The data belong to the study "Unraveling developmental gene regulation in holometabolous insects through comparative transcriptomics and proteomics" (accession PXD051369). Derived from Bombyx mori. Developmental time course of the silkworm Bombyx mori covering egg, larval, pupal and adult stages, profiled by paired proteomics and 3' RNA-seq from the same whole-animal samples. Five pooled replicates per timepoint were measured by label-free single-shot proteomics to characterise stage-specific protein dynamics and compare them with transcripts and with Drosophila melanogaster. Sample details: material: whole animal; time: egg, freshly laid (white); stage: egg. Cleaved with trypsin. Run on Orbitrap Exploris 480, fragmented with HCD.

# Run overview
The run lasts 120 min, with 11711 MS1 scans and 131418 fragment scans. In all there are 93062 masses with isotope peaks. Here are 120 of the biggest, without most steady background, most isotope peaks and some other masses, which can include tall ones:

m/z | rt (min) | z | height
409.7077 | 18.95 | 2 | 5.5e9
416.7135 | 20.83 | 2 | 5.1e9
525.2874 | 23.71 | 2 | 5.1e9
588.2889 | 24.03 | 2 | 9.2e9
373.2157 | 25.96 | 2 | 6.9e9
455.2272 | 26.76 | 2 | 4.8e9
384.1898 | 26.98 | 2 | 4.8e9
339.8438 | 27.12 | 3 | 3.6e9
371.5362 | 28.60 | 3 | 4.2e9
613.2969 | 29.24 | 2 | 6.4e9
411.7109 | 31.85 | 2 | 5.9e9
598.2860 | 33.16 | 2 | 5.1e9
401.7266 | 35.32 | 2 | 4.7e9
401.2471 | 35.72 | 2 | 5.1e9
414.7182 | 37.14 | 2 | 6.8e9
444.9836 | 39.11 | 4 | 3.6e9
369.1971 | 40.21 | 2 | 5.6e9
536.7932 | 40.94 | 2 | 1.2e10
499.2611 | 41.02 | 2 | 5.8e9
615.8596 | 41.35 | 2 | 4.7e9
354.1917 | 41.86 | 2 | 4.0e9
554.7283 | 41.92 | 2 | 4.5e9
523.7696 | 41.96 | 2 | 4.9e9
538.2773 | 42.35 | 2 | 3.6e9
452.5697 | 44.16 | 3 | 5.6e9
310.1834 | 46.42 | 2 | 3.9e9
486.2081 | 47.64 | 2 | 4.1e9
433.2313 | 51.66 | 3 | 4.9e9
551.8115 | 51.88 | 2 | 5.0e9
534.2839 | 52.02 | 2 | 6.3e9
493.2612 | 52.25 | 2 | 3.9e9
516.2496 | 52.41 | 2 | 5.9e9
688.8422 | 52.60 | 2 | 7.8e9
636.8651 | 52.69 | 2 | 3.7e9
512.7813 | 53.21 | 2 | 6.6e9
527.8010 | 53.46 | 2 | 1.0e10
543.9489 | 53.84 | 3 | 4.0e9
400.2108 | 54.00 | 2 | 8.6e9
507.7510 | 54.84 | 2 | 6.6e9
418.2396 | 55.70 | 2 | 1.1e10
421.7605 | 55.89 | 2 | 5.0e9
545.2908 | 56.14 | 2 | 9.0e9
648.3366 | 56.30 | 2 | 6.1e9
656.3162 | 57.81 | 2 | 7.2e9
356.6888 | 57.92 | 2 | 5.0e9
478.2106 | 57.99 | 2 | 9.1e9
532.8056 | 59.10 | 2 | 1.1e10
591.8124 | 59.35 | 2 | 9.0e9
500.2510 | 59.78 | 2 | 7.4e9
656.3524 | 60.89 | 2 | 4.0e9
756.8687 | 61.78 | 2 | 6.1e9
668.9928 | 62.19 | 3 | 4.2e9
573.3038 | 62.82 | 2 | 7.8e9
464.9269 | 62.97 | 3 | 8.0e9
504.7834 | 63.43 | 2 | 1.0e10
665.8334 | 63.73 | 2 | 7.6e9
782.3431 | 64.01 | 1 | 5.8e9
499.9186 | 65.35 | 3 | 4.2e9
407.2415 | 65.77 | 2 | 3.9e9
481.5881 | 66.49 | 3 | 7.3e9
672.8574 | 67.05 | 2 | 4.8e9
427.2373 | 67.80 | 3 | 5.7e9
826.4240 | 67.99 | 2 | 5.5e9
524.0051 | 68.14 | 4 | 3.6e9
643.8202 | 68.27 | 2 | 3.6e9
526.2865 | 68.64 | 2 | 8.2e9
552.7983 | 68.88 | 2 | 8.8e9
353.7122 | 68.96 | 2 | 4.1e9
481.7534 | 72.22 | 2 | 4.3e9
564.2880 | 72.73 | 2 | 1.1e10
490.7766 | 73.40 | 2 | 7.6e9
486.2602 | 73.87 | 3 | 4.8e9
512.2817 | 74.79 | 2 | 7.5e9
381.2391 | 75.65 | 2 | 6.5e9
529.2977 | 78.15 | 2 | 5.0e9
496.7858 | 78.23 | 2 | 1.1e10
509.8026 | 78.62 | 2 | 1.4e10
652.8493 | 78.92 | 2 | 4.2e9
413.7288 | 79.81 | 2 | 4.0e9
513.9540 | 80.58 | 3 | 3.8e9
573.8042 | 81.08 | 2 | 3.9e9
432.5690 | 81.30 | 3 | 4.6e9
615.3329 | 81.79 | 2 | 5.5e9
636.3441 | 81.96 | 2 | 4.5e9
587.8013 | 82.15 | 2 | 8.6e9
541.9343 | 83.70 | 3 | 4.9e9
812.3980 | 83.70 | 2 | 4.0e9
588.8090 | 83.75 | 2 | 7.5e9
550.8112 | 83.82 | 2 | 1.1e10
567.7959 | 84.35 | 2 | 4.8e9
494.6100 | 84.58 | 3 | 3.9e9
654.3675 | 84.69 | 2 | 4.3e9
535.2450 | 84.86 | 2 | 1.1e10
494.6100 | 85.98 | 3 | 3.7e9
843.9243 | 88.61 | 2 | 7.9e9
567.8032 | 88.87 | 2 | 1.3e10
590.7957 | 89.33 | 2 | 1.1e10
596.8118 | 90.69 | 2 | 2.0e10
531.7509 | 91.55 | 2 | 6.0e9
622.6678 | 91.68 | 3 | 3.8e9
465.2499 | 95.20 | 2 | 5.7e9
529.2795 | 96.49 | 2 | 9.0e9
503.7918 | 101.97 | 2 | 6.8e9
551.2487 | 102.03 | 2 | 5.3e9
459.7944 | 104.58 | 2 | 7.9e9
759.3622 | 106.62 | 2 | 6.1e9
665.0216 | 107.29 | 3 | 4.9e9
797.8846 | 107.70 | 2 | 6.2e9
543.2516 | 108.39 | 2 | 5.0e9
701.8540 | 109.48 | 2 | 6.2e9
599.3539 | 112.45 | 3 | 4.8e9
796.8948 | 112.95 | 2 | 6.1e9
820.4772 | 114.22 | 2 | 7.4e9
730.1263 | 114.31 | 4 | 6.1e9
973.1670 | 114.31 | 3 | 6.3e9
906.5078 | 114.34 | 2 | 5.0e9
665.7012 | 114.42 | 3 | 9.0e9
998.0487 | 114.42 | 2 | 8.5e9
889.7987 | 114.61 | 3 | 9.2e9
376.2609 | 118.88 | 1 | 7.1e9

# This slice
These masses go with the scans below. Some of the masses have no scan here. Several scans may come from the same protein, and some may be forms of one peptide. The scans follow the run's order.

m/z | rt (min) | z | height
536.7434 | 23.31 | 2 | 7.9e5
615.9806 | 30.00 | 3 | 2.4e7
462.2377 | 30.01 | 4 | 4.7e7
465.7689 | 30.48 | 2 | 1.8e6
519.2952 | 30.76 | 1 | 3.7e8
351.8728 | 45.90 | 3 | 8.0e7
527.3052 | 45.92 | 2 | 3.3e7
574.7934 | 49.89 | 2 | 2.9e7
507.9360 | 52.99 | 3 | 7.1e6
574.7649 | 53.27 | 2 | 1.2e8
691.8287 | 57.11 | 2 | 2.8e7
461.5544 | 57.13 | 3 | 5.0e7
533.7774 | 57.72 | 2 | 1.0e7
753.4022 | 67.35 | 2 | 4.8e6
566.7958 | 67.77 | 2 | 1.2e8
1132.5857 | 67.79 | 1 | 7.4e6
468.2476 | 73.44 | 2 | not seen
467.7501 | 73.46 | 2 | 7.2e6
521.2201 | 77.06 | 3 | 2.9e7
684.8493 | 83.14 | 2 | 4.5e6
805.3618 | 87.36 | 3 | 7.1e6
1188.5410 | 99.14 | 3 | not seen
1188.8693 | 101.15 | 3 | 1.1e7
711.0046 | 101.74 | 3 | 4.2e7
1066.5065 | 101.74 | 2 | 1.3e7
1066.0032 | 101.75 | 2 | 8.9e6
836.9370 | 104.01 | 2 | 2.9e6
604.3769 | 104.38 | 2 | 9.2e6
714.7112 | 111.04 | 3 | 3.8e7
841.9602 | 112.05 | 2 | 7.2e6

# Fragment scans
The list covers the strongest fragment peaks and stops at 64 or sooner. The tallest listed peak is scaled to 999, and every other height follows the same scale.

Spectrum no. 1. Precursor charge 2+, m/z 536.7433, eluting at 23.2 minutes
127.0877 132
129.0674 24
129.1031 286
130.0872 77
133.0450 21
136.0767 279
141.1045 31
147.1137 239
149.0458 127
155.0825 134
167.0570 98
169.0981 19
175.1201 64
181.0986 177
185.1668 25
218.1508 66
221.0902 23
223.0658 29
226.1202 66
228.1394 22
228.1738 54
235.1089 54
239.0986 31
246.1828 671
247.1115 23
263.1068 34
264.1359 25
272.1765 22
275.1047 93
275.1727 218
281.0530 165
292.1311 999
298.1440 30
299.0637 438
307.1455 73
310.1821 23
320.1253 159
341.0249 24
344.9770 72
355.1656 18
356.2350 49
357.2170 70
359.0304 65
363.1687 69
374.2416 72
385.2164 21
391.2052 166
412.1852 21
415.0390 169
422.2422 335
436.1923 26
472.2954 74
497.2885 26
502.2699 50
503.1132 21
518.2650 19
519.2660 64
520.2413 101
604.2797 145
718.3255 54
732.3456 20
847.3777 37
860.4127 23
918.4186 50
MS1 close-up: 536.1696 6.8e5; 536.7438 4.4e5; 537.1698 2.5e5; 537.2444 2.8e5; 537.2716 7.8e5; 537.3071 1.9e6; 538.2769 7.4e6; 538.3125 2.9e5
Labelled peaks: 127.0877 a2; 129.1031 y1-H2O; 130.0872 y1-NH3; 133.0450 imm C(cam); 147.1137 y1; 155.0825 b2; 226.1202 b3; 307.1455 y2; 355.1656 b4; 436.1923 y3; 604.2797 y5; 718.3255 y6
Candidate: GPAENPAEC(+57.02)K, probability 90%
Source protein: Nucleosome assembly protein (692892, A0A8R2DN66)

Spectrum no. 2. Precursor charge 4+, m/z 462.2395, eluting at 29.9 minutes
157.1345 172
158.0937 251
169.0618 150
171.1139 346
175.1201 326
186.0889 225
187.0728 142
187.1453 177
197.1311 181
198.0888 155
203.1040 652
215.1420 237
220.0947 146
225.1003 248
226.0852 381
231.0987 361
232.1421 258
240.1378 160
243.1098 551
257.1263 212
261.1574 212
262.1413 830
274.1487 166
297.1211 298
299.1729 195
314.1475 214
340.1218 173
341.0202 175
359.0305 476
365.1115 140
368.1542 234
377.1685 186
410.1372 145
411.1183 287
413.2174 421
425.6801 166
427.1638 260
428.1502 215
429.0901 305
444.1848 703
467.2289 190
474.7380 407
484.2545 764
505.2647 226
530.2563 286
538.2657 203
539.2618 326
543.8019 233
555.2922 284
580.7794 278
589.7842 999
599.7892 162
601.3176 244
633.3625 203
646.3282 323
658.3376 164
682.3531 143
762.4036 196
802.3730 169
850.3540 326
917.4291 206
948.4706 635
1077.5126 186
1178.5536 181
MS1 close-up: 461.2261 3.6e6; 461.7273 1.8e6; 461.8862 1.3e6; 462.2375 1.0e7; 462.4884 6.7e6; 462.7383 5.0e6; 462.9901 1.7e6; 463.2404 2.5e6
Labelled peaks: 158.0937 internal-NA-CO; 169.0618 internal-EG-H2O; 171.1139 b2; 186.0889 internal-NA; 187.0728 internal-EG; 187.1453 internal-IT-CO; 197.1311 internal-IT-H2O; 203.1040 internal-TE-CO; 215.1420 internal-IT; 231.0987 internal-TE; 243.1098 internal-QN; 257.1263 internal-NAA; 262.1413 y2; 299.1729 b3; 314.1475 internal-QNA; 377.1685 y3; 413.2174 b4; 467.2289 b5-NH3; 474.7380 y8²⁺; 484.2545 b5; 505.2647 y4; 530.2563 y9-H2O²⁺; 538.2657 b6-NH3; 539.2618 y9²⁺; 555.2922 b6; 580.7794 y10-H2O²⁺; 589.7842 y10²⁺; 633.3625 y5; 646.3282 y11²⁺; 762.4036 y6; 948.4706 y8; 1077.5126 y9; 1178.5536 y10
Candidate: AVQNAAITEGEEKKDDK, probability 99%
Source protein: Nucleosome assembly protein (692892, A0A8R2DN66)

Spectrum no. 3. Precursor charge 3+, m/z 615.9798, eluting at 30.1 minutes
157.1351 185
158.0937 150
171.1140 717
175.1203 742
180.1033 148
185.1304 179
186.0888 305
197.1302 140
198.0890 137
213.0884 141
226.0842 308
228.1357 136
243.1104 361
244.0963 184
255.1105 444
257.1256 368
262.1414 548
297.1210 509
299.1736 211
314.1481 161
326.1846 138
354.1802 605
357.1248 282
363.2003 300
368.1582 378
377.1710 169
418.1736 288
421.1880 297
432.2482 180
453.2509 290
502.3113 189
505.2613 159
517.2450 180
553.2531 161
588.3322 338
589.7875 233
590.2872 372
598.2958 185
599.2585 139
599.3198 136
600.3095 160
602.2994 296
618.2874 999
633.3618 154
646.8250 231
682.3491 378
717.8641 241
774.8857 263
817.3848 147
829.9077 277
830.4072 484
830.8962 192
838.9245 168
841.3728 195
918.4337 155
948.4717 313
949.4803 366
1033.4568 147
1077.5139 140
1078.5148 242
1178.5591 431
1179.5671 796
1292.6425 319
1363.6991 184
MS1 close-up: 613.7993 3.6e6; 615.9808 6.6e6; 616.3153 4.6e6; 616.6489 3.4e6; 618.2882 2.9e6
The same neutral mass as scan 2, at another charge and at about the same time. Shared peaks include that scan's y2, y3, y4, y5, y8, y9, y10 and y10²⁺.
Labelled peaks: 171.1140 b2; 262.1414 y2; 299.1736 b3; 377.1710 y3; 505.2613 y4; 589.7875 y10²⁺; 633.3618 y5; 829.9077 y15-NH3²⁺; 830.4072 y15-NH3²⁺ isotope; 948.4717 y8; 949.4803 y8 isotope; 1077.5139 y9; 1178.5591 y10
Candidate: AVQNAAITEGEEKKDDK, probability 99%
Source protein: Nucleosome assembly protein (692892, A0A8R2DN66)

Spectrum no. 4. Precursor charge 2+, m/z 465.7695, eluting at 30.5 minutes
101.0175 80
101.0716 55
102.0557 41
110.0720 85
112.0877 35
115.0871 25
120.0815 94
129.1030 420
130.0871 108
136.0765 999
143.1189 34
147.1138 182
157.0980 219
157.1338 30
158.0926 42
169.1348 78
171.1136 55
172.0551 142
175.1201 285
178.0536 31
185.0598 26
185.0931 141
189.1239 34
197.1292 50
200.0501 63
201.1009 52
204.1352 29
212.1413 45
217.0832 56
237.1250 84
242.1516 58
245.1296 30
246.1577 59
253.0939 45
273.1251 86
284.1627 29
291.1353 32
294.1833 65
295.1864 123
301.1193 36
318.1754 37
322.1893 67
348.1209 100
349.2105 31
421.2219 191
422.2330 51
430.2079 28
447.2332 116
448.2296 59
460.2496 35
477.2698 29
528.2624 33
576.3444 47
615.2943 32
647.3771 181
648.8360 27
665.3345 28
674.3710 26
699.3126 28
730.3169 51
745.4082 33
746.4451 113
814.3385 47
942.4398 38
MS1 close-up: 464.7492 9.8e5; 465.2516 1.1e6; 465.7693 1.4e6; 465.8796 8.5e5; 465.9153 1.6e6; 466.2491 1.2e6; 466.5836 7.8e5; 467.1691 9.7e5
Labelled peaks: 101.0716 imm Q; 129.1030 y1-H2O; 130.0871 y1-NH3; 147.1138 y1; 157.0980 a2; 185.0931 b2; 284.1627 b3; 349.2105 y3; 477.2698 y4; 576.3444 y5; 647.3771 y6; 746.4451 y7
Candidate: SPVAVQTTK, probability 99%
Source protein: Delta(3,5)-Delta(2,4)-dienoyl-CoA isomerase, mitochondrial (A0A8R1WHR0)

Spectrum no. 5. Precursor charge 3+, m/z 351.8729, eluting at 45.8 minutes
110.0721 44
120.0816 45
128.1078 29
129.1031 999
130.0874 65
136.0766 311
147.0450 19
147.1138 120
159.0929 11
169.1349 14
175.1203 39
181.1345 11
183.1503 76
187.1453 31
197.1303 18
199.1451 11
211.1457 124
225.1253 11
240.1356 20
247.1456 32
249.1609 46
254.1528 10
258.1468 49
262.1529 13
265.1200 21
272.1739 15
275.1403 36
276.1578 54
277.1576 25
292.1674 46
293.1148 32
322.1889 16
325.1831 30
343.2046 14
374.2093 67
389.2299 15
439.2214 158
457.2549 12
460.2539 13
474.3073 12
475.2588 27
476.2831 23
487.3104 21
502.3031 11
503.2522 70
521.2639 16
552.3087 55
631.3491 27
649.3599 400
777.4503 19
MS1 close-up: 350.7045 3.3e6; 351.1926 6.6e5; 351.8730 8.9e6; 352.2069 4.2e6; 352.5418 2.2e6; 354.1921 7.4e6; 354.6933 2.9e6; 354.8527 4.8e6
Labelled peaks: 129.1031 y1-H2O; 130.0874 y1-NH3; 136.0766 imm Y; 147.1138 y1; 183.1503 internal-PL-CO; 211.1457 internal-PL; 249.1609 a2; 258.1468 y2-H2O; 265.1200 internal-YE-CO; 276.1578 y2; 277.1576 b2; 292.1674 internal-YK; 293.1148 internal-YE; 325.1831 y5²⁺; 374.2093 internal-PLY; 389.2299 y6²⁺; 439.2214 y3; 474.3073 a4; 502.3031 b4; 503.2522 internal-PLYE; 552.3087 y4; 631.3491 y5-H2O; 649.3599 y5; 777.4503 y6
Candidate: LYKPLYEK, probability 99%
Source protein: Nucleosome assembly protein (692892, A0A8R2DN66)

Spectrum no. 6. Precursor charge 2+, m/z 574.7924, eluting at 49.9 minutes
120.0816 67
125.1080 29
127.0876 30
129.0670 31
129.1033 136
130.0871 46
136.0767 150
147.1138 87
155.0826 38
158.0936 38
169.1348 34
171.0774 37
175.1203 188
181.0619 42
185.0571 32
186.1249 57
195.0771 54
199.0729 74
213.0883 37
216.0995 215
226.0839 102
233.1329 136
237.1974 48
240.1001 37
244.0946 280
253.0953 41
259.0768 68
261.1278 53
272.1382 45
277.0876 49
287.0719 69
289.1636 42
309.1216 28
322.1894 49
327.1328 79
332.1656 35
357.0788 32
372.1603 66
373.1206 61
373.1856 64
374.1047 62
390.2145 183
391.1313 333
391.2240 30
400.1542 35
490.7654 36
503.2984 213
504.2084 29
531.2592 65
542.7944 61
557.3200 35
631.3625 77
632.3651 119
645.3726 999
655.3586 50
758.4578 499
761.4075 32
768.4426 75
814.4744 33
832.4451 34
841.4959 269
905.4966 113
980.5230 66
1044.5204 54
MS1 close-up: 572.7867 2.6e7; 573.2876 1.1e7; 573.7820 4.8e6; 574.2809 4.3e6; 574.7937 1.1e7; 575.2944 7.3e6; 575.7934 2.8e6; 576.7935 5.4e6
Labelled peaks: 158.0936 y1-NH3; 175.1203 y1; 216.0995 a2; 226.0839 b2-H2O; 233.1329 internal-M(+15.99)I-CO; 244.0946 b2; 259.0768 internal-EM(+15.99)-H2O; 261.1278 internal-M(+15.99)I; 272.1382 y2-NH3; 277.0876 internal-EM(+15.99); 289.1636 y2; 327.1328 b3-CH4SO; 332.1656 internal-M(+15.99)IA; 373.1206 b3-H2O; 373.1856 y3-NH3; 374.1047 b3-NH3; 390.2145 y3; 391.1313 b3; 503.2984 y4; 542.7944 precursor-CH4SO²⁺; 645.3726 y6; 758.4578 y7; 841.4959 y8-CH4SO; 905.4966 y8
Candidate: NEM(+15.99)IAAITNR, probability 99%
Source protein: Nucleosome assembly protein (692892, A0A8R2DN66)

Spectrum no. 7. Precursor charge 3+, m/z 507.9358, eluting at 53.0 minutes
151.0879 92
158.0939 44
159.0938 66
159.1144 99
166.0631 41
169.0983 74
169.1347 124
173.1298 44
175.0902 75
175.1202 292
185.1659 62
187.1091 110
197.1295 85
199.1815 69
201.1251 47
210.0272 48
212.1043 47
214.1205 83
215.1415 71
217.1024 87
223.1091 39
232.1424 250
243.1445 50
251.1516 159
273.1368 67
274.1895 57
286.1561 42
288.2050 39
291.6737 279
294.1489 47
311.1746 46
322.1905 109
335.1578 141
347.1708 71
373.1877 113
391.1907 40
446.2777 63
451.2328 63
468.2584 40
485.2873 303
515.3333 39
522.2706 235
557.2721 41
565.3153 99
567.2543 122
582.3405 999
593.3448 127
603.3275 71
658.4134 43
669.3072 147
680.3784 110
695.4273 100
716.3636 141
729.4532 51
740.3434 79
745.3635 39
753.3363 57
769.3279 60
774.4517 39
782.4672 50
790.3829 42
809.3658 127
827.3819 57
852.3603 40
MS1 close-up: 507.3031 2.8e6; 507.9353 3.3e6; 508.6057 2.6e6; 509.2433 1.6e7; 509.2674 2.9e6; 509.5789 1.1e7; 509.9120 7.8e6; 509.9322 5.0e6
Labelled peaks: 158.0939 y1-NH3; 173.1298 internal-SL-CO; 175.1202 y1; 201.1251 internal-SL; 212.1043 internal-PN; 214.1205 internal-NV; 243.1445 y4²⁺; 251.1516 b2; 274.1895 y2; 291.6737 y5²⁺; 311.1746 internal-PNV; 322.1905 b3; 335.1578 b6²⁺; 451.2328 b4; 468.2584 y4-NH3; 485.2873 y4; 522.2706 b5; 565.3153 y5-NH3; 582.3405 y5; 669.3072 b6; 695.4273 y6; 740.3434 b7; 809.3658 b8-H2O; 827.3819 b8
Candidate: LHAEAM(+15.99)ASLPPNVR, probability 99%
Source protein: Nucleosome assembly protein (692892, A0A8R2DN66)

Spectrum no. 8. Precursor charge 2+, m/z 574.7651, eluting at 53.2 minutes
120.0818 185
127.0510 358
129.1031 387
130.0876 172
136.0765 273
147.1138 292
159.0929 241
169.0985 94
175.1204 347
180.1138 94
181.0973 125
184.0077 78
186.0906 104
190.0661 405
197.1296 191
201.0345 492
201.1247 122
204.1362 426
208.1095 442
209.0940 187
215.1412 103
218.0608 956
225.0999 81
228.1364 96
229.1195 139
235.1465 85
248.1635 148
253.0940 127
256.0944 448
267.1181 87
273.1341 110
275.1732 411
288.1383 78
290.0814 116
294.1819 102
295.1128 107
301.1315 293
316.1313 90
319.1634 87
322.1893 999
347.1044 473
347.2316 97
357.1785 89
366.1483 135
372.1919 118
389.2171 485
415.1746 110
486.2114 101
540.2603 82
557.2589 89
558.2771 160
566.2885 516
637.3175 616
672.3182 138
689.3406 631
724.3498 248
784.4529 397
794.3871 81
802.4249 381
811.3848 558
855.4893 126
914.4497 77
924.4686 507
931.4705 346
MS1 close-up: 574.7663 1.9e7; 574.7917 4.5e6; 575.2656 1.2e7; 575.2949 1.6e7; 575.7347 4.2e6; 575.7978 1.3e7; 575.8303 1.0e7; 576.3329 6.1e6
Labelled peaks: 129.1031 y1-H2O; 130.0876 y1-NH3; 147.1138 y1; 159.0929 imm W; 190.0661 a2; 204.1362 y2; 218.0608 b2; 275.1732 y3; 347.1044 b3; 357.1785 internal-EIN; 372.1919 y4-NH3; 389.2171 y4; 415.1746 internal-NWN; 486.2114 internal-NWNA; 672.3182 y6-NH3; 689.3406 y6; 802.4249 y7; 914.4497 y8-NH3; 931.4705 y8
Candidate: GC(+57.02)EINWNAGK, probability 99%
Source protein: Nucleosome assembly protein (692892, A0A8R2DN66)

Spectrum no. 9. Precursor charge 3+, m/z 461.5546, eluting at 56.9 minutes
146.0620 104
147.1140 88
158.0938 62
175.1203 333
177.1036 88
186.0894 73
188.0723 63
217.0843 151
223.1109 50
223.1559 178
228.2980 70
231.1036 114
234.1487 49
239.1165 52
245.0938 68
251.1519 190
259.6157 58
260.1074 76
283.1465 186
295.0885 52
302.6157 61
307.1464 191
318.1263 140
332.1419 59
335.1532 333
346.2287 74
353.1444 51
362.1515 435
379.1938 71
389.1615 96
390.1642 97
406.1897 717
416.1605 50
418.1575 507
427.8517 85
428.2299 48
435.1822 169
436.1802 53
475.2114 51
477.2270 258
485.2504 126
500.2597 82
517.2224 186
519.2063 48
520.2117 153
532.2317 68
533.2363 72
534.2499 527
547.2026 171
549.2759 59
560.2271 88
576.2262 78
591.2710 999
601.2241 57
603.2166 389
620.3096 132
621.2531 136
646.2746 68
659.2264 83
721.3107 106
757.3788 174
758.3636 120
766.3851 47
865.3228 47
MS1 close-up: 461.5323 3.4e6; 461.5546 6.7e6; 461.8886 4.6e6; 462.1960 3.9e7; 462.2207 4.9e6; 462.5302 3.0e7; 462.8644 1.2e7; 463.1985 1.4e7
Labelled peaks: 147.1140 y1; 283.1465 a2; 307.1464 y2; 379.1938 y6²⁺; 436.1802 y3; 549.2759 y4; 620.3096 y5; 757.3788 y6
Candidate: FYSEVHALEC(+57.02)K, probability 90%
Source protein: Nucleosome assembly protein (692892, A0A8R2DN66)

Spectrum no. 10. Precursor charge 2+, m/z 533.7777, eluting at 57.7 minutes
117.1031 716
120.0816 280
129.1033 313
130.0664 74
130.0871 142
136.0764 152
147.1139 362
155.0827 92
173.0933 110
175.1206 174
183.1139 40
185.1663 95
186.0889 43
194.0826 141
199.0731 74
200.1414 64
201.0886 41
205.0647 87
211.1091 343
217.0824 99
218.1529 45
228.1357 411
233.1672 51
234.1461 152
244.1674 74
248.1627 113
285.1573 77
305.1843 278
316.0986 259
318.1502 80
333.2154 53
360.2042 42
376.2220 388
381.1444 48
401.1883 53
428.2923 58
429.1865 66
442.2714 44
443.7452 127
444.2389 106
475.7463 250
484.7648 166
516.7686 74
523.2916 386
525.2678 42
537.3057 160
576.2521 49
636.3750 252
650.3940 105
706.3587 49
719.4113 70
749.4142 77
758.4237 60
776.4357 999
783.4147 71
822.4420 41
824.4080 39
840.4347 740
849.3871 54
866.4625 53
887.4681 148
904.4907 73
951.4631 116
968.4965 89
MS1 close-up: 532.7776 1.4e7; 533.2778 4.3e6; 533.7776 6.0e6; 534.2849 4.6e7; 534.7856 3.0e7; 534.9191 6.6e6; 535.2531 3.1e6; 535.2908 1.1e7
Labelled peaks: 120.0816 imm F; 129.1033 y1-H2O; 130.0871 y1-NH3; 147.1139 y1; 173.0933 a2; 201.0886 b2; 234.1461 y2; 333.2154 y3; 525.2678 precursor-NH3²⁺; 537.3057 y5; 650.3940 y6; 866.4625 y8
Candidate: EASEIGFVSK, probability 90%
Source protein: Delta(3,5)-Delta(2,4)-dienoyl-CoA isomerase, mitochondrial (A0A8R1WHR0)
Likely also present: VQGM(+15.99)LFAGTK (2+, m/z 534.28): 228.1357 b2; 248.1627 y2; 285.1573 b3; 305.1843 y3; 376.2220 y4; 523.2916 y5; 636.3750 y6; 783.4147 y7; 840.4347 y8; 968.4965 y9

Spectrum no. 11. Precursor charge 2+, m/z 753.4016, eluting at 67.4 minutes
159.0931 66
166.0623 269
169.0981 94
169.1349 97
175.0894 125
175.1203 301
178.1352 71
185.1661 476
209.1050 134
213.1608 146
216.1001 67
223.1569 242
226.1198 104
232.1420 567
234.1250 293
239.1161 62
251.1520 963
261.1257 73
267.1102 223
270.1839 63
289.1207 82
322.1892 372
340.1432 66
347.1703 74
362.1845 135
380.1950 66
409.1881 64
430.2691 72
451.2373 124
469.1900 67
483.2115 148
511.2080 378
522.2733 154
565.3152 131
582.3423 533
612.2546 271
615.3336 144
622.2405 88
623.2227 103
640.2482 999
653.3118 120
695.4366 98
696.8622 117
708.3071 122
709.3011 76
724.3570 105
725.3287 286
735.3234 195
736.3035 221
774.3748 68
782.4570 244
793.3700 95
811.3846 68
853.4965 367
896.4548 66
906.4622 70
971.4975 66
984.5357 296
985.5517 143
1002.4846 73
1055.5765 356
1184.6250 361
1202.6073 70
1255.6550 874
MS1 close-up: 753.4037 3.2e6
Against scan 7, the neutral mass is about 16.00 Da lighter. Recurring here: that scan's b2, b3, b4, b5, y1 and y5. Moved by the same mass: that scan's b6 to 653.3118, b7 to 724.3570, b8 to 811.3846.
Labelled peaks: 175.1203 y1; 209.1050 internal-HA; 223.1569 a2; 251.1520 b2; 322.1892 b3; 409.1881 internal-HAEA; 451.2373 b4; 522.2733 b5; 565.3152 y5-NH3; 582.3423 y5; 653.3118 b6; 696.8622 y13²⁺; 724.3570 b7; 782.4570 y7; 793.3700 b8-H2O; 811.3846 b8; 853.4965 y8; 906.4622 b9-H2O; 984.5357 y9; 1055.5765 y10; 1184.6250 y11; 1255.6550 y12
Candidate: LHAEAMASLPPNVR, probability 99%
Source protein: Nucleosome assembly protein (692892, A0A8R2DN66)

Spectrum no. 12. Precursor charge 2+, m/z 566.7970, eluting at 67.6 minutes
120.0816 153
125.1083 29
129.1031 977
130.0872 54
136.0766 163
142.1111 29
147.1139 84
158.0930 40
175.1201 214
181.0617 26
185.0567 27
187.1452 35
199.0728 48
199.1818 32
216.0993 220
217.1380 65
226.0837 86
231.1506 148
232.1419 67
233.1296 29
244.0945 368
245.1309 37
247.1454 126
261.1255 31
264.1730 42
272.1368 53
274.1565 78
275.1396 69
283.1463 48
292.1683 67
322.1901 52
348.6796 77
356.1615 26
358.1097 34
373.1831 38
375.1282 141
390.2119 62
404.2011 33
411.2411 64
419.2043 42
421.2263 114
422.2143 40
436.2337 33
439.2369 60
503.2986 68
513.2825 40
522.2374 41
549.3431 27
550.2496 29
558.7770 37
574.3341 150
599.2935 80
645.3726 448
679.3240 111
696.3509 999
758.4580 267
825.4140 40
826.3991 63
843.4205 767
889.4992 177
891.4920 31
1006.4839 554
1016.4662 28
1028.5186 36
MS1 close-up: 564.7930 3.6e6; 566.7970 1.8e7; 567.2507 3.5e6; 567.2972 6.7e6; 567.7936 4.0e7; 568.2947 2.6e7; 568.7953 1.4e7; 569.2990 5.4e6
Compared with scan 6, the neutral mass is about 15.99 Da lighter. Shared peaks include that scan's b2, y1, y3, y4, y6 and y7. Moved by the same mass: scan 6's y8 to 889.4992.
Labelled peaks: 158.0930 y1-NH3; 175.1201 y1; 216.0993 a2; 226.0837 b2-H2O; 244.0945 b2; 272.1368 y2-NH3; 358.1097 b3-NH3; 373.1831 y3-NH3; 390.2119 y3; 503.2986 y4; 574.3341 y5; 645.3726 y6; 758.4580 y7; 889.4992 y8
Candidate: NEMIAAITNR, probability 99%
Source protein: Nucleosome assembly protein (692892, A0A8R2DN66)
Likely also present: KYFPYNFR (2+, m/z 567.79): 292.1683 b2; 322.1901 y2; 436.2337 y3; 439.2369 b3; 599.2935 y4; 696.3509 y5; 843.4205 y6; 1006.4839 y7

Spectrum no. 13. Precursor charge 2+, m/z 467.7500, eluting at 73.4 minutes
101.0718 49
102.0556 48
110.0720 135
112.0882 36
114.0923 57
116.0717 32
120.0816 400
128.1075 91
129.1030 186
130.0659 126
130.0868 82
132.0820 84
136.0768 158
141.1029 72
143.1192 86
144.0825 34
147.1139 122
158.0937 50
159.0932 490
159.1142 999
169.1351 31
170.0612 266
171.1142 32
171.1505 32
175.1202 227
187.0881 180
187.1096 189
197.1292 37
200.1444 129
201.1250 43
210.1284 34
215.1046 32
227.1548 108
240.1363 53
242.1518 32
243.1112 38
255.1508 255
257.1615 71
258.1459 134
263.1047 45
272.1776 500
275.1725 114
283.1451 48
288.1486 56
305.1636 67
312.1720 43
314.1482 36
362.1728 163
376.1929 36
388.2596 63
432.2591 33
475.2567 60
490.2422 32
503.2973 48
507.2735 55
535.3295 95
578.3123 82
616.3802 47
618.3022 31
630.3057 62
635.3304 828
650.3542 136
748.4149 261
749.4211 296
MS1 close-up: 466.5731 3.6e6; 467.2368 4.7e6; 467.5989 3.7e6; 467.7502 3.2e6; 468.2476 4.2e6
Labelled peaks: 112.0882 imm R-NH3; 120.0816 imm F; 158.0937 y1-NH3; 159.0932 imm W; 175.1202 y1; 242.1518 internal-IGA; 243.1112 internal-GAN; 272.1776 a2; 305.1636 y2-NH3; 314.1482 internal-GANA; 490.2422 y4-NH3; 507.2735 y4; 578.3123 y5; 618.3022 y6-NH3; 635.3304 y6; 748.4149 y7
Candidate: WIGANAFR, probability 99%
Source protein: Beta-glucuronidase (A0A8R2QY71)

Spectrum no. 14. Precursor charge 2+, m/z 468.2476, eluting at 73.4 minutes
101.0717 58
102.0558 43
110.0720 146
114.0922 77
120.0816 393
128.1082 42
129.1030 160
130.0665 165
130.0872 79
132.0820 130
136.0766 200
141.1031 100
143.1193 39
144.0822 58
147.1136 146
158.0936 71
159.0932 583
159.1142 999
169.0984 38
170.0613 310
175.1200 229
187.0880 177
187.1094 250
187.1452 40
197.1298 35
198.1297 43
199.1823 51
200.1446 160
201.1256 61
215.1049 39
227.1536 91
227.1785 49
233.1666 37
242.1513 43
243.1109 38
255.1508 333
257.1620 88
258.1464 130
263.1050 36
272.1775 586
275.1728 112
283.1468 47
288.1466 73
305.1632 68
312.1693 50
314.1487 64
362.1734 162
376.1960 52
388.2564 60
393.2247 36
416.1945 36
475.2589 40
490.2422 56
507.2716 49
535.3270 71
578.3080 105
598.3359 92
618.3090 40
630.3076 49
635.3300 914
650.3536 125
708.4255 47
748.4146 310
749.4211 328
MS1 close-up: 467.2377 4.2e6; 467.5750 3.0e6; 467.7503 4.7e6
Labelled peaks: 120.0816 imm F; 158.0936 y1-NH3; 159.0932 imm W; 175.1200 y1; 242.1513 internal-IGA; 243.1109 internal-GAN; 272.1775 a2; 305.1632 y2-NH3; 314.1487 internal-GANA; 376.1960 y3-NH3; 393.2247 y3; 490.2422 y4-NH3; 507.2716 y4; 578.3080 y5; 618.3090 y6-NH3; 635.3300 y6; 748.4146 y7; 749.4211 y7 isotope
Candidate: WIGANAFR isolated at M+1, probability 90%
Source protein: Beta-glucuronidase (A0A8R2QY71)

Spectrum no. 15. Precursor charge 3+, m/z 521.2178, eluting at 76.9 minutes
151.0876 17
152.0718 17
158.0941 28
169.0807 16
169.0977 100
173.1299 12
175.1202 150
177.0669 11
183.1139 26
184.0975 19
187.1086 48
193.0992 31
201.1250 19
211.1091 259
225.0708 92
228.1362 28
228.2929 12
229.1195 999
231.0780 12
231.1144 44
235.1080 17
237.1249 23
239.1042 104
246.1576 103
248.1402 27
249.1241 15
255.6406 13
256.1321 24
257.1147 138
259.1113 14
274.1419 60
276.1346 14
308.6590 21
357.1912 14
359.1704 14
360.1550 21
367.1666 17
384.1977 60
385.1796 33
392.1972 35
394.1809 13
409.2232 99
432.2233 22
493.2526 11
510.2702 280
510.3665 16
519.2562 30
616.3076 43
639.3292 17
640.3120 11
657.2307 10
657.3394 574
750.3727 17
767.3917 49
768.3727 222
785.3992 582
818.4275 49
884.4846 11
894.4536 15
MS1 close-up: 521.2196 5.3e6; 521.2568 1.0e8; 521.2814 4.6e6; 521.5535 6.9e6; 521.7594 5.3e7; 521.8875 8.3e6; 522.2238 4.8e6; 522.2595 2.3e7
Labelled peaks: none
Candidate: no peptide assigned

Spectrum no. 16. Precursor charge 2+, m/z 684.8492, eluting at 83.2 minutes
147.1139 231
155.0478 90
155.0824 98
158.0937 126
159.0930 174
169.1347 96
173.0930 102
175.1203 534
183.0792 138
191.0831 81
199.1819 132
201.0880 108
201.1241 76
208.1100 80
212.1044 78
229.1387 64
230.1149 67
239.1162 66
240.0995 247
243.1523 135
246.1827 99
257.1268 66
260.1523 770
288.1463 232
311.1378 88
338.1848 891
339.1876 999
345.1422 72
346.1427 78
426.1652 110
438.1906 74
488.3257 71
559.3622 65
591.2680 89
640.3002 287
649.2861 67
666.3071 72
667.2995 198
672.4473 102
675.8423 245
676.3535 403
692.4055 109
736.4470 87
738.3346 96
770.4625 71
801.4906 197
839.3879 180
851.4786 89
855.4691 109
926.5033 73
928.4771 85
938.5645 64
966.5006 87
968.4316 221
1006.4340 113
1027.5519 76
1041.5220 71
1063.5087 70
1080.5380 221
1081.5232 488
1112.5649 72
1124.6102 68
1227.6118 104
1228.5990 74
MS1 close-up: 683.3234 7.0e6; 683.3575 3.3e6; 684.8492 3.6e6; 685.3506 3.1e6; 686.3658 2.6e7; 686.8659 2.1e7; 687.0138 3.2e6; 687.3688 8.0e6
Labelled peaks: 147.1139 y1; 239.1162 b2-H2O; 240.0995 b2-NH3; 246.1827 y2; 257.1268 b2; 311.1378 b3-NH3; 426.1652 b4-NH3; 675.8423 precursor-H2O²⁺; 692.4055 y6; 855.4691 y7; 926.5033 y8; 1006.4340 b9-H2O; 1041.5220 y9; 1112.5649 y10
Candidate: QQADAYFAEVVK, probability 99%
Source protein: Beta-glucuronidase (A0A8R2QY71)

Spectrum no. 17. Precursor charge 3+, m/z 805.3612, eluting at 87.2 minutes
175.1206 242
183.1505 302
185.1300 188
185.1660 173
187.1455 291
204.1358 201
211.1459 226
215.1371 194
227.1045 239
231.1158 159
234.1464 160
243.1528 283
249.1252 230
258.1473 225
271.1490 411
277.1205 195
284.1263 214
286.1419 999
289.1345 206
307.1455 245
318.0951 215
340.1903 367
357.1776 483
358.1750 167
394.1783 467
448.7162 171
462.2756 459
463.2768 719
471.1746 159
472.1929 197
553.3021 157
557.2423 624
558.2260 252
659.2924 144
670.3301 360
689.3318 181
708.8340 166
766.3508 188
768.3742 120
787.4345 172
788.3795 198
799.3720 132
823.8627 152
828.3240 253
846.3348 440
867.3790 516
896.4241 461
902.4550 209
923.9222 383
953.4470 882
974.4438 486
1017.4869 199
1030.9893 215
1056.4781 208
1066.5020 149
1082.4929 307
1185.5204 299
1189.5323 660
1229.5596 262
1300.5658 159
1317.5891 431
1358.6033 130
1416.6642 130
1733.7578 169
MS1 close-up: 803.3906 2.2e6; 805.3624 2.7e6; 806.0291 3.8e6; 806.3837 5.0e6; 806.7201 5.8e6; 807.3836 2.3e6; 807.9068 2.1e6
Labelled peaks: 284.1263 internal-EGP; 289.1345 b2; 307.1455 y2; 340.1903 internal-PLE; 394.1783 y3; 448.7162 y7²⁺; 471.1746 internal-PDEE; 557.2423 y4; 670.3301 y5; 799.3720 y6; 828.3240 b7-H2O; 846.3348 b7; 896.4241 y7; 953.4470 y8; 1056.4781 b9; 1082.4929 y9; 1185.5204 b10; 1229.5596 y10; 1358.6033 y11
Candidate: C(+57.02)KPDEESPLEFEGPEIYSC(+57.02)K, probability 99%
Source protein: Nucleosome assembly protein (692892, A0A8R2DN66)

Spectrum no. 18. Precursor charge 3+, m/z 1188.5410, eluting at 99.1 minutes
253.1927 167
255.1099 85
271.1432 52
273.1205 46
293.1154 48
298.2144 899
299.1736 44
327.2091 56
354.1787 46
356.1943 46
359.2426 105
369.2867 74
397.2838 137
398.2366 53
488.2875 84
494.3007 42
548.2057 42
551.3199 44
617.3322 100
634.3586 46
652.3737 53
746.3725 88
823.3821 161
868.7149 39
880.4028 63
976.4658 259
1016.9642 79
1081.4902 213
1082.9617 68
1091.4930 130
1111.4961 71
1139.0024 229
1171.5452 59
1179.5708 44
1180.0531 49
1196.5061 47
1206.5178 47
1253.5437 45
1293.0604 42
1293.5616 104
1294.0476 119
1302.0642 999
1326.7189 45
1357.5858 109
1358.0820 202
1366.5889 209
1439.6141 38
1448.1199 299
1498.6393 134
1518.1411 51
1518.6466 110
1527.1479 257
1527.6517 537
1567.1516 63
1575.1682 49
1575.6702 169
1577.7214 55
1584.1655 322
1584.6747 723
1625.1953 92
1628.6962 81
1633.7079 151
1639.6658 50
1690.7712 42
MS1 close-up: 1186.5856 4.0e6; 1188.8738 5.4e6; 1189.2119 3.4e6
Labelled peaks: 255.1099 internal-NGT-H2O; 271.1432 internal-VNG; 273.1205 internal-NGT; 293.1154 internal-YE; 298.2144 b3; 359.2426 y3; 369.2867 a4; 397.2838 b4; 488.2875 y4; 494.3007 b5-NH3; 551.3199 b6-NH3; 617.3322 y5; 652.3737 b7-NH3; 746.3725 y6; 823.3821 y13²⁺; 880.4028 y14²⁺; 976.4658 y8; 1016.9642 y16²⁺; 1081.4902 y17²⁺; 1091.4930 y9; 1139.0024 y18²⁺; 1196.5061 y19²⁺; 1206.5178 y10; 1253.5437 y20²⁺; 1293.0604 y21-H2O²⁺; 1293.5616 y21-NH3²⁺; 1302.0642 y21²⁺; 1357.5858 y22-H2O²⁺; 1358.0820 y22-NH3²⁺; 1366.5889 y22²⁺; 1439.6141 y23-NH3²⁺; 1448.1199 y23²⁺; 1498.6393 y24²⁺; 1518.1411 y25-H2O²⁺; 1518.6466 y25-NH3²⁺; 1527.1479 y25²⁺; 1527.6517 y25²⁺ isotope; 1575.1682 y26-H2O²⁺; 1575.6702 y26-NH3²⁺; 1584.1655 y26²⁺; 1584.6747 y26²⁺ isotope; 1625.1953 y27-NH3²⁺; 1633.7079 y27²⁺
Candidate: ALIVNGTYEPNDDEC(+57.02)LNPWRDDTEEEELAR, probability 99%
Source protein: Nucleosome assembly protein (692892, A0A8R2DN66)

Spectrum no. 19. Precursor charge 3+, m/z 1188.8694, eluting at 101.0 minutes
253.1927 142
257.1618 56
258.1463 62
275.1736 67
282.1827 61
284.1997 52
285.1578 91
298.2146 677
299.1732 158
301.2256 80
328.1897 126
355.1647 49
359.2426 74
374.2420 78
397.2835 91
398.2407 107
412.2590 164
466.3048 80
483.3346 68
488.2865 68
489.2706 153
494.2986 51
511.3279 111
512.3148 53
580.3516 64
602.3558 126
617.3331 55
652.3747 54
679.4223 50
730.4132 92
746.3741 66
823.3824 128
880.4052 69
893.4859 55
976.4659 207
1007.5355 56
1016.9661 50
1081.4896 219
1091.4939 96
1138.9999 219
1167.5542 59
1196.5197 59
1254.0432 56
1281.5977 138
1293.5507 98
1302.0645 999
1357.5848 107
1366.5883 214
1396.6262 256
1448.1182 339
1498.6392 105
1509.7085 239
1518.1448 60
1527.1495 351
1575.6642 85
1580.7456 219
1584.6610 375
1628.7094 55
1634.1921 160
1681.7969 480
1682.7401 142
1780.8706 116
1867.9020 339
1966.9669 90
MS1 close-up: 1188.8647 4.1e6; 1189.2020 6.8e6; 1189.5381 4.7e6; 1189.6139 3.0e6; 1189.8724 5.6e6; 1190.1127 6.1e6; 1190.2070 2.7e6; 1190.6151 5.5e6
Relative to scan 18, this peptide measures about 0.99 Da heavier. Shared peaks include that scan's y17²⁺, y18²⁺, y19²⁺, y21²⁺, y22²⁺, y23²⁺, y24²⁺ and y25²⁺. Shifted by that mass, divided by the ion's charge: scan 18's y26²⁺ to 1584.6610, y27²⁺ to 1634.1921.
Labelled peaks: 298.2146 b3; 328.1897 internal-IVN(+0.98); 359.2426 y3; 397.2835 b4; 488.2865 y4; 494.2986 b5-H2O; 512.3148 b5; 617.3331 y5; 652.3747 b7-H2O; 746.3741 y6; 823.3824 y13²⁺; 880.4052 y14²⁺; 976.4659 y8; 1016.9661 y16²⁺; 1081.4896 y17²⁺; 1091.4939 y9; 1138.9999 y18²⁺; 1196.5197 y19²⁺; 1293.5507 y21-NH3²⁺; 1302.0645 y21²⁺; 1357.5848 y22-H2O²⁺; 1366.5883 y22²⁺; 1448.1182 y23²⁺; 1498.6392 y24²⁺; 1518.1448 y25-H2O²⁺; 1527.1495 y25²⁺; 1575.6642 y26-H2O²⁺; 1584.6610 y26²⁺; 1634.1921 y27²⁺
Candidate: ALIVN(+0.98)GTYEPNDDEC(+57.02)LNPWRDDTEEEELAR, probability 99%
Source protein: Nucleosome assembly protein (692892, A0A8R2DN66)

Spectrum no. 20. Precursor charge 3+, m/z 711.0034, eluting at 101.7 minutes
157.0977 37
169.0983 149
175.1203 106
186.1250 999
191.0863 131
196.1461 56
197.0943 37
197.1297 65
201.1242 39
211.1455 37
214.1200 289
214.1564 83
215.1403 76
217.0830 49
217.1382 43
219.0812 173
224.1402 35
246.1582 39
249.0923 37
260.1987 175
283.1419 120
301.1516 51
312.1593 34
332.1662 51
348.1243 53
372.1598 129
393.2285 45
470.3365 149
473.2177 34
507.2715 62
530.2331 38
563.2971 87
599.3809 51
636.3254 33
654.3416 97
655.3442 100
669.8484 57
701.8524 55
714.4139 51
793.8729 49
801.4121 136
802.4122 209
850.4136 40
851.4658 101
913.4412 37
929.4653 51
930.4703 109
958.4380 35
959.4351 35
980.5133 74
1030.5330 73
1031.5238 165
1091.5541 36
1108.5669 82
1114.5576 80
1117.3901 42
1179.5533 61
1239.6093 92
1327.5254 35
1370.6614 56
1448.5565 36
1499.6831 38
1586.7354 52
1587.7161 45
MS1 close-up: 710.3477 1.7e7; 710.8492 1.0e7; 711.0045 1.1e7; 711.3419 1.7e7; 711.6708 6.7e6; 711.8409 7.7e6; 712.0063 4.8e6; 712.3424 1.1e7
Labelled peaks: 186.1250 a2; 191.0863 internal-SM-CO; 197.0943 b2-NH3; 201.1242 internal-LS; 211.1455 internal-PI; 214.1200 b2; 217.0830 internal-SE; 219.0812 internal-SM; 260.1987 y2; 283.1419 b3-H2O; 301.1516 b3; 332.1662 internal-SML; 348.1243 internal-SEM; 470.3365 y4; 599.3809 y5; 714.4139 y6; 793.8729 y13²⁺; 850.4136 y14²⁺; 851.4658 y7; 959.4351 y16²⁺; 980.5133 y8; 1091.5541 y9-NH3; 1108.5669 y9; 1239.6093 y10; 1370.6614 y11; 1499.6831 y12; 1586.7354 y13
Candidate: NVSMLSEMMQEHDEPILK, probability 99%
Source protein: Nucleosome assembly protein (692892, A0A8R2DN66)
Likely also present: QIM(+15.99)TQFFNFAR (2+, m/z 709.85): 175.1203 y1; 246.1582 y2; 393.2285 y3; 507.2715 y4; 654.3416 y5; 801.4121 y6; 929.4653 y7

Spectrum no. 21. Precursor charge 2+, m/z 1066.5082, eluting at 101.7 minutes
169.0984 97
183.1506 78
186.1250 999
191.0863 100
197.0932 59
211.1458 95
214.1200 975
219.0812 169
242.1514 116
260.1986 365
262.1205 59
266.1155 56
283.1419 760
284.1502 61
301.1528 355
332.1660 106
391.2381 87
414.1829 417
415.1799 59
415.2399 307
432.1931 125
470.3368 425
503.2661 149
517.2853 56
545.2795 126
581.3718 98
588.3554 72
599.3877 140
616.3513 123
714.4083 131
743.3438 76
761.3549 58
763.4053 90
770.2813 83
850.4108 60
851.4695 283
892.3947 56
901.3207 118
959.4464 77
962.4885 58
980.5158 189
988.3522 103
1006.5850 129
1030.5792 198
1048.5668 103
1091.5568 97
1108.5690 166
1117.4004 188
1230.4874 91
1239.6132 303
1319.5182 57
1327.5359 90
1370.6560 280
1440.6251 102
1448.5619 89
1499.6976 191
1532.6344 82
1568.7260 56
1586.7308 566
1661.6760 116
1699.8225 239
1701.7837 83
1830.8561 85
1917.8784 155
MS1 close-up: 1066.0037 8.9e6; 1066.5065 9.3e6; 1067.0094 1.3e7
Labelled peaks: 183.1506 internal-PI-CO; 186.1250 a2; 191.0863 internal-SM-CO; 197.0932 b2-NH3; 211.1458 internal-PI; 214.1200 b2; 219.0812 internal-SM; 260.1986 y2; 283.1419 b3-H2O; 301.1528 b3; 332.1660 internal-SML; 414.1829 b4-H2O; 432.1931 b4; 470.3368 y4; 517.2853 a5; 545.2795 b5; 581.3718 y5-H2O; 714.4083 y6; 743.3438 b7-H2O; 761.3549 b7; 850.4108 y14²⁺; 851.4695 y7; 892.3947 b8; 959.4464 y16²⁺; 980.5158 y8; 1108.5690 y9; 1239.6132 y10; 1370.6560 y11; 1499.6976 y12; 1532.6344 b13; 1568.7260 y13-H2O; 1586.7308 y13; 1661.6760 b14; 1699.8225 y14; 1830.8561 y15; 1917.8784 y16
Candidate: NVSMLSEMMQEHDEPILK isolated at M+1, probability 99%
Source protein: Nucleosome assembly protein (692892, A0A8R2DN66)

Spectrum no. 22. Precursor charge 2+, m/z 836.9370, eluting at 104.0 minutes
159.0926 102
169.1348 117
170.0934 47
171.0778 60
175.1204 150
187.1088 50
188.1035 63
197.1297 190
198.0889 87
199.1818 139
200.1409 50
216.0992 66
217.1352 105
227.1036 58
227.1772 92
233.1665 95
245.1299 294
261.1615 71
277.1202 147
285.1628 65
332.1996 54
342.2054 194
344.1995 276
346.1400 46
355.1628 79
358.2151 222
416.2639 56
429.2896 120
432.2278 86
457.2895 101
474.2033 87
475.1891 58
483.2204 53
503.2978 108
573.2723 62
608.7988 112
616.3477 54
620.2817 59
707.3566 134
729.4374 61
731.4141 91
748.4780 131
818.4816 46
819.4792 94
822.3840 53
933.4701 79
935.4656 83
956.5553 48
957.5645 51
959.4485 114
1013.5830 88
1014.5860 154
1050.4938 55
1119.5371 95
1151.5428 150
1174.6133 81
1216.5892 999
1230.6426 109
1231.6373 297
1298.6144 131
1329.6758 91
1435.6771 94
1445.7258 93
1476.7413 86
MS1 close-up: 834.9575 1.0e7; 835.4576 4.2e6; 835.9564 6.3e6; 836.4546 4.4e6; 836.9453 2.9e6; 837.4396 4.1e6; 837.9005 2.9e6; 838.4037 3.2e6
Labelled peaks: 169.1348 a2; 175.1204 y1; 197.1297 b2; 344.1995 b3; 358.2151 y3-NH3; 429.2896 a4; 457.2895 b4; 503.2978 y4; 608.7988 y11²⁺; 731.4141 y6; 933.4701 y8; 1119.5371 y10; 1216.5892 y11; 1329.6758 y12; 1476.7413 y13
Candidate: VPFLPGESDLDQLSR, probability 99%
Source protein: Cyclin-dependent kinase 7 (100379321, D2IGZ5)

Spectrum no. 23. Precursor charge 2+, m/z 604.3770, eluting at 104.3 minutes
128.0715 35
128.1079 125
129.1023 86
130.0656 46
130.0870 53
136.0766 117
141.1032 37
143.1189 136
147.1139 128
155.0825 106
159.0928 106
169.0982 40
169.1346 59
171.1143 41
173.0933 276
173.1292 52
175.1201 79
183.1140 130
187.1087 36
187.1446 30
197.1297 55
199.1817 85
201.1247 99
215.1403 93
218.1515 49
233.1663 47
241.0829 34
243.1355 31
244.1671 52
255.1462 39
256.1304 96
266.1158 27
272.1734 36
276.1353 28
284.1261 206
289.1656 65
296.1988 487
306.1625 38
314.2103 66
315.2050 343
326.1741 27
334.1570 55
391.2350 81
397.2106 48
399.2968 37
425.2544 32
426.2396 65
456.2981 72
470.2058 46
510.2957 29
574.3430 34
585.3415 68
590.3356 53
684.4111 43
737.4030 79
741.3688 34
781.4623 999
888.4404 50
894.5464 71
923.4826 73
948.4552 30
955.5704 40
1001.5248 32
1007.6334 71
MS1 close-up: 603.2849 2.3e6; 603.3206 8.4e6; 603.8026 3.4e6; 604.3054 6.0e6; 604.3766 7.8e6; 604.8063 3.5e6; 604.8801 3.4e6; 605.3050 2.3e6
Labelled peaks: 169.1346 internal-PV-CO; 173.1292 a2; 175.1201 y1; 183.1140 b2-H2O; 187.1446 internal-TL-CO; 197.1297 internal-PV; 201.1247 b2; 215.1403 internal-TL; 255.1462 y2-NH3; 272.1734 y2; 296.1988 b3-H2O; 314.2103 b3; 326.1741 internal-PVE; 391.2350 y7²⁺; 397.2106 internal-PVEA; 456.2981 y4; 510.2957 internal-PVEAL; 585.3415 y5; 684.4111 y6; 781.4623 y7; 894.5464 y8; 1007.6334 y9
Candidate: VTLIPVEALPR, probability 99%
Source protein: Adenosine kinase (692855, Q2F635)

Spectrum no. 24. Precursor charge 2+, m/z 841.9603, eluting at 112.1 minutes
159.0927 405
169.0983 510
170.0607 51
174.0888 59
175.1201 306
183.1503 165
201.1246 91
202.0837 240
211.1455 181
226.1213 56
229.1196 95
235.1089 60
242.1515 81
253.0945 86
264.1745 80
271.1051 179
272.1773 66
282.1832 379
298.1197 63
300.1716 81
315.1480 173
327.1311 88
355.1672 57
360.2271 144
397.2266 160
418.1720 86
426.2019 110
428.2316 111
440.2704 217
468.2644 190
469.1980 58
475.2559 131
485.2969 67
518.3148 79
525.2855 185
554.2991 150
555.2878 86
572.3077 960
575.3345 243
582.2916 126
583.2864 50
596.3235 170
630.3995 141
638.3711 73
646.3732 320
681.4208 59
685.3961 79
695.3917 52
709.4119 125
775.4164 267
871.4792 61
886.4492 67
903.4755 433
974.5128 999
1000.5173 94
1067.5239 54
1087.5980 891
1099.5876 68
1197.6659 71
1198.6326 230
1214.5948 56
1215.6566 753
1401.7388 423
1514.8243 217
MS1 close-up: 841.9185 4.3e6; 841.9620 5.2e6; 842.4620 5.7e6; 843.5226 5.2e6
Labelled peaks: 159.0927 imm W; 169.0983 b2; 175.1201 y1; 183.1503 internal-PL-CO; 211.1455 internal-PL; 226.1213 internal-AGP; 242.1515 internal-QL; 264.1745 b3-H2O; 272.1773 internal-LW-CO; 282.1832 b3; 300.1716 internal-LW; 315.1480 internal-WQ; 397.2266 internal-PLW; 428.2316 internal-LWQ; 440.2704 a4; 468.2644 b4; 518.3148 y4; 525.2855 internal-PLWQ; 575.3345 y5; 596.3235 b5; 638.3711 internal-PLWQL; 646.3732 y6; 709.4119 b6; 775.4164 y7; 886.4492 y8-NH3; 903.4755 y8; 974.5128 y9; 1087.5980 y10; 1198.6326 y11-NH3; 1215.6566 y11; 1401.7388 y12; 1514.8243 y13
Candidate: APLWQLAQEAGPFVR, probability 99%
Source protein: Transmembrane protein 256 homolog (101739214, A0A8R2AGS0)

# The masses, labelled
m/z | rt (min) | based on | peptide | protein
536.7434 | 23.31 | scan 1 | GPAENPAEC(+57.02)K | Nucleosome assembly protein (A0A8R2DN66)
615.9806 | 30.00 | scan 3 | AVQNAAITEGEEKKDDK | Nucleosome assembly protein (A0A8R2DN66)
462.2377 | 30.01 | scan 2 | AVQNAAITEGEEKKDDK | Nucleosome assembly protein (A0A8R2DN66)
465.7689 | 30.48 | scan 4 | SPVAVQTTK | Delta(3,5)-Delta(2,4)-dienoyl-CoA isomerase, mitochondrial (A0A8R1WHR0)
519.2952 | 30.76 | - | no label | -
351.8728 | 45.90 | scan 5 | LYKPLYEK | Nucleosome assembly protein (A0A8R2DN66)
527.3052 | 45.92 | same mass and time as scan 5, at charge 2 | LYKPLYEK | Nucleosome assembly protein (A0A8R2DN66)
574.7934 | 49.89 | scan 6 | NEM(+15.99)IAAITNR | Nucleosome assembly protein (A0A8R2DN66)
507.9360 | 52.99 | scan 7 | LHAEAM(+15.99)ASLPPNVR | Nucleosome assembly protein (A0A8R2DN66)
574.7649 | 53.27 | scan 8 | GC(+57.02)EINWNAGK | Nucleosome assembly protein (A0A8R2DN66)
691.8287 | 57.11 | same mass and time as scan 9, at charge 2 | FYSEVHALEC(+57.02)K | Nucleosome assembly protein (A0A8R2DN66)
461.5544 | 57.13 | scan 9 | FYSEVHALEC(+57.02)K | Nucleosome assembly protein (A0A8R2DN66)
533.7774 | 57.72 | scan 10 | EASEIGFVSK | Delta(3,5)-Delta(2,4)-dienoyl-CoA isomerase, mitochondrial (A0A8R1WHR0)
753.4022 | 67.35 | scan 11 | LHAEAMASLPPNVR | Nucleosome assembly protein (A0A8R2DN66)
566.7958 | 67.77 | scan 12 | NEMIAAITNR | Nucleosome assembly protein (A0A8R2DN66)
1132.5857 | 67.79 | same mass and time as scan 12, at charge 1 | NEMIAAITNR | Nucleosome assembly protein (A0A8R2DN66)
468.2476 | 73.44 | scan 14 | WIGANAFR isolated at M+1 | Beta-glucuronidase (A0A8R2QY71)
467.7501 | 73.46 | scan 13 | WIGANAFR | Beta-glucuronidase (A0A8R2QY71)
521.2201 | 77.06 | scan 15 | no label | -
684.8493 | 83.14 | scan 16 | QQADAYFAEVVK | Beta-glucuronidase (A0A8R2QY71)
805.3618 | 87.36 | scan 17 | C(+57.02)KPDEESPLEFEGPEIYSC(+57.02)K | Nucleosome assembly protein (A0A8R2DN66)
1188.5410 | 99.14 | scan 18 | ALIVNGTYEPNDDEC(+57.02)LNPWRDDTEEEELAR | Nucleosome assembly protein (A0A8R2DN66)
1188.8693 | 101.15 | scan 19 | ALIVN(+0.98)GTYEPNDDEC(+57.02)LNPWRDDTEEEELAR | Nucleosome assembly protein (A0A8R2DN66)
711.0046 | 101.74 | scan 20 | NVSMLSEMMQEHDEPILK | Nucleosome assembly protein (A0A8R2DN66)
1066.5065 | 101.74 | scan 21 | NVSMLSEMMQEHDEPILK isolated at M+1 | Nucleosome assembly protein (A0A8R2DN66)
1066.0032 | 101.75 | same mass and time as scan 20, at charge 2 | NVSMLSEMMQEHDEPILK | Nucleosome assembly protein (A0A8R2DN66)
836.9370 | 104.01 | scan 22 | VPFLPGESDLDQLSR | Cyclin-dependent kinase 7 (D2IGZ5)
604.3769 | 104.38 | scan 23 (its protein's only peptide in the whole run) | VTLIPVEALPR | Adenosine kinase (Q2F635) (rests on one peptide)
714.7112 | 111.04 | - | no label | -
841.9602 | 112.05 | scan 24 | APLWQLAQEAGPFVR | Transmembrane protein 256 homolog (A0A8R2AGS0)

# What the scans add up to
- Scans 1, 2, 3, 5, 6, 7, 8, 9, 11, 12, 17, 18, 19, 20 and 21: 10 peptides of Nucleosome assembly protein (692892, A0A8R2DN66). These scans cover residues 104-127, 147-157, 161-168, 170-216, 239-256, 297-326 and 447-456 of its 458 residues.
- Scans 4 and 10: 2 peptides of Delta(3,5)-Delta(2,4)-dienoyl-CoA isomerase, mitochondrial (A0A8R1WHR0). These scans cover residues 216-225 and 248-256 of its 306 residues.
- Scans 13, 14 and 16: 2 peptides of Beta-glucuronidase (A0A8R2QY71). These scans cover residues 409-416 and 488-499 of its 688 residues.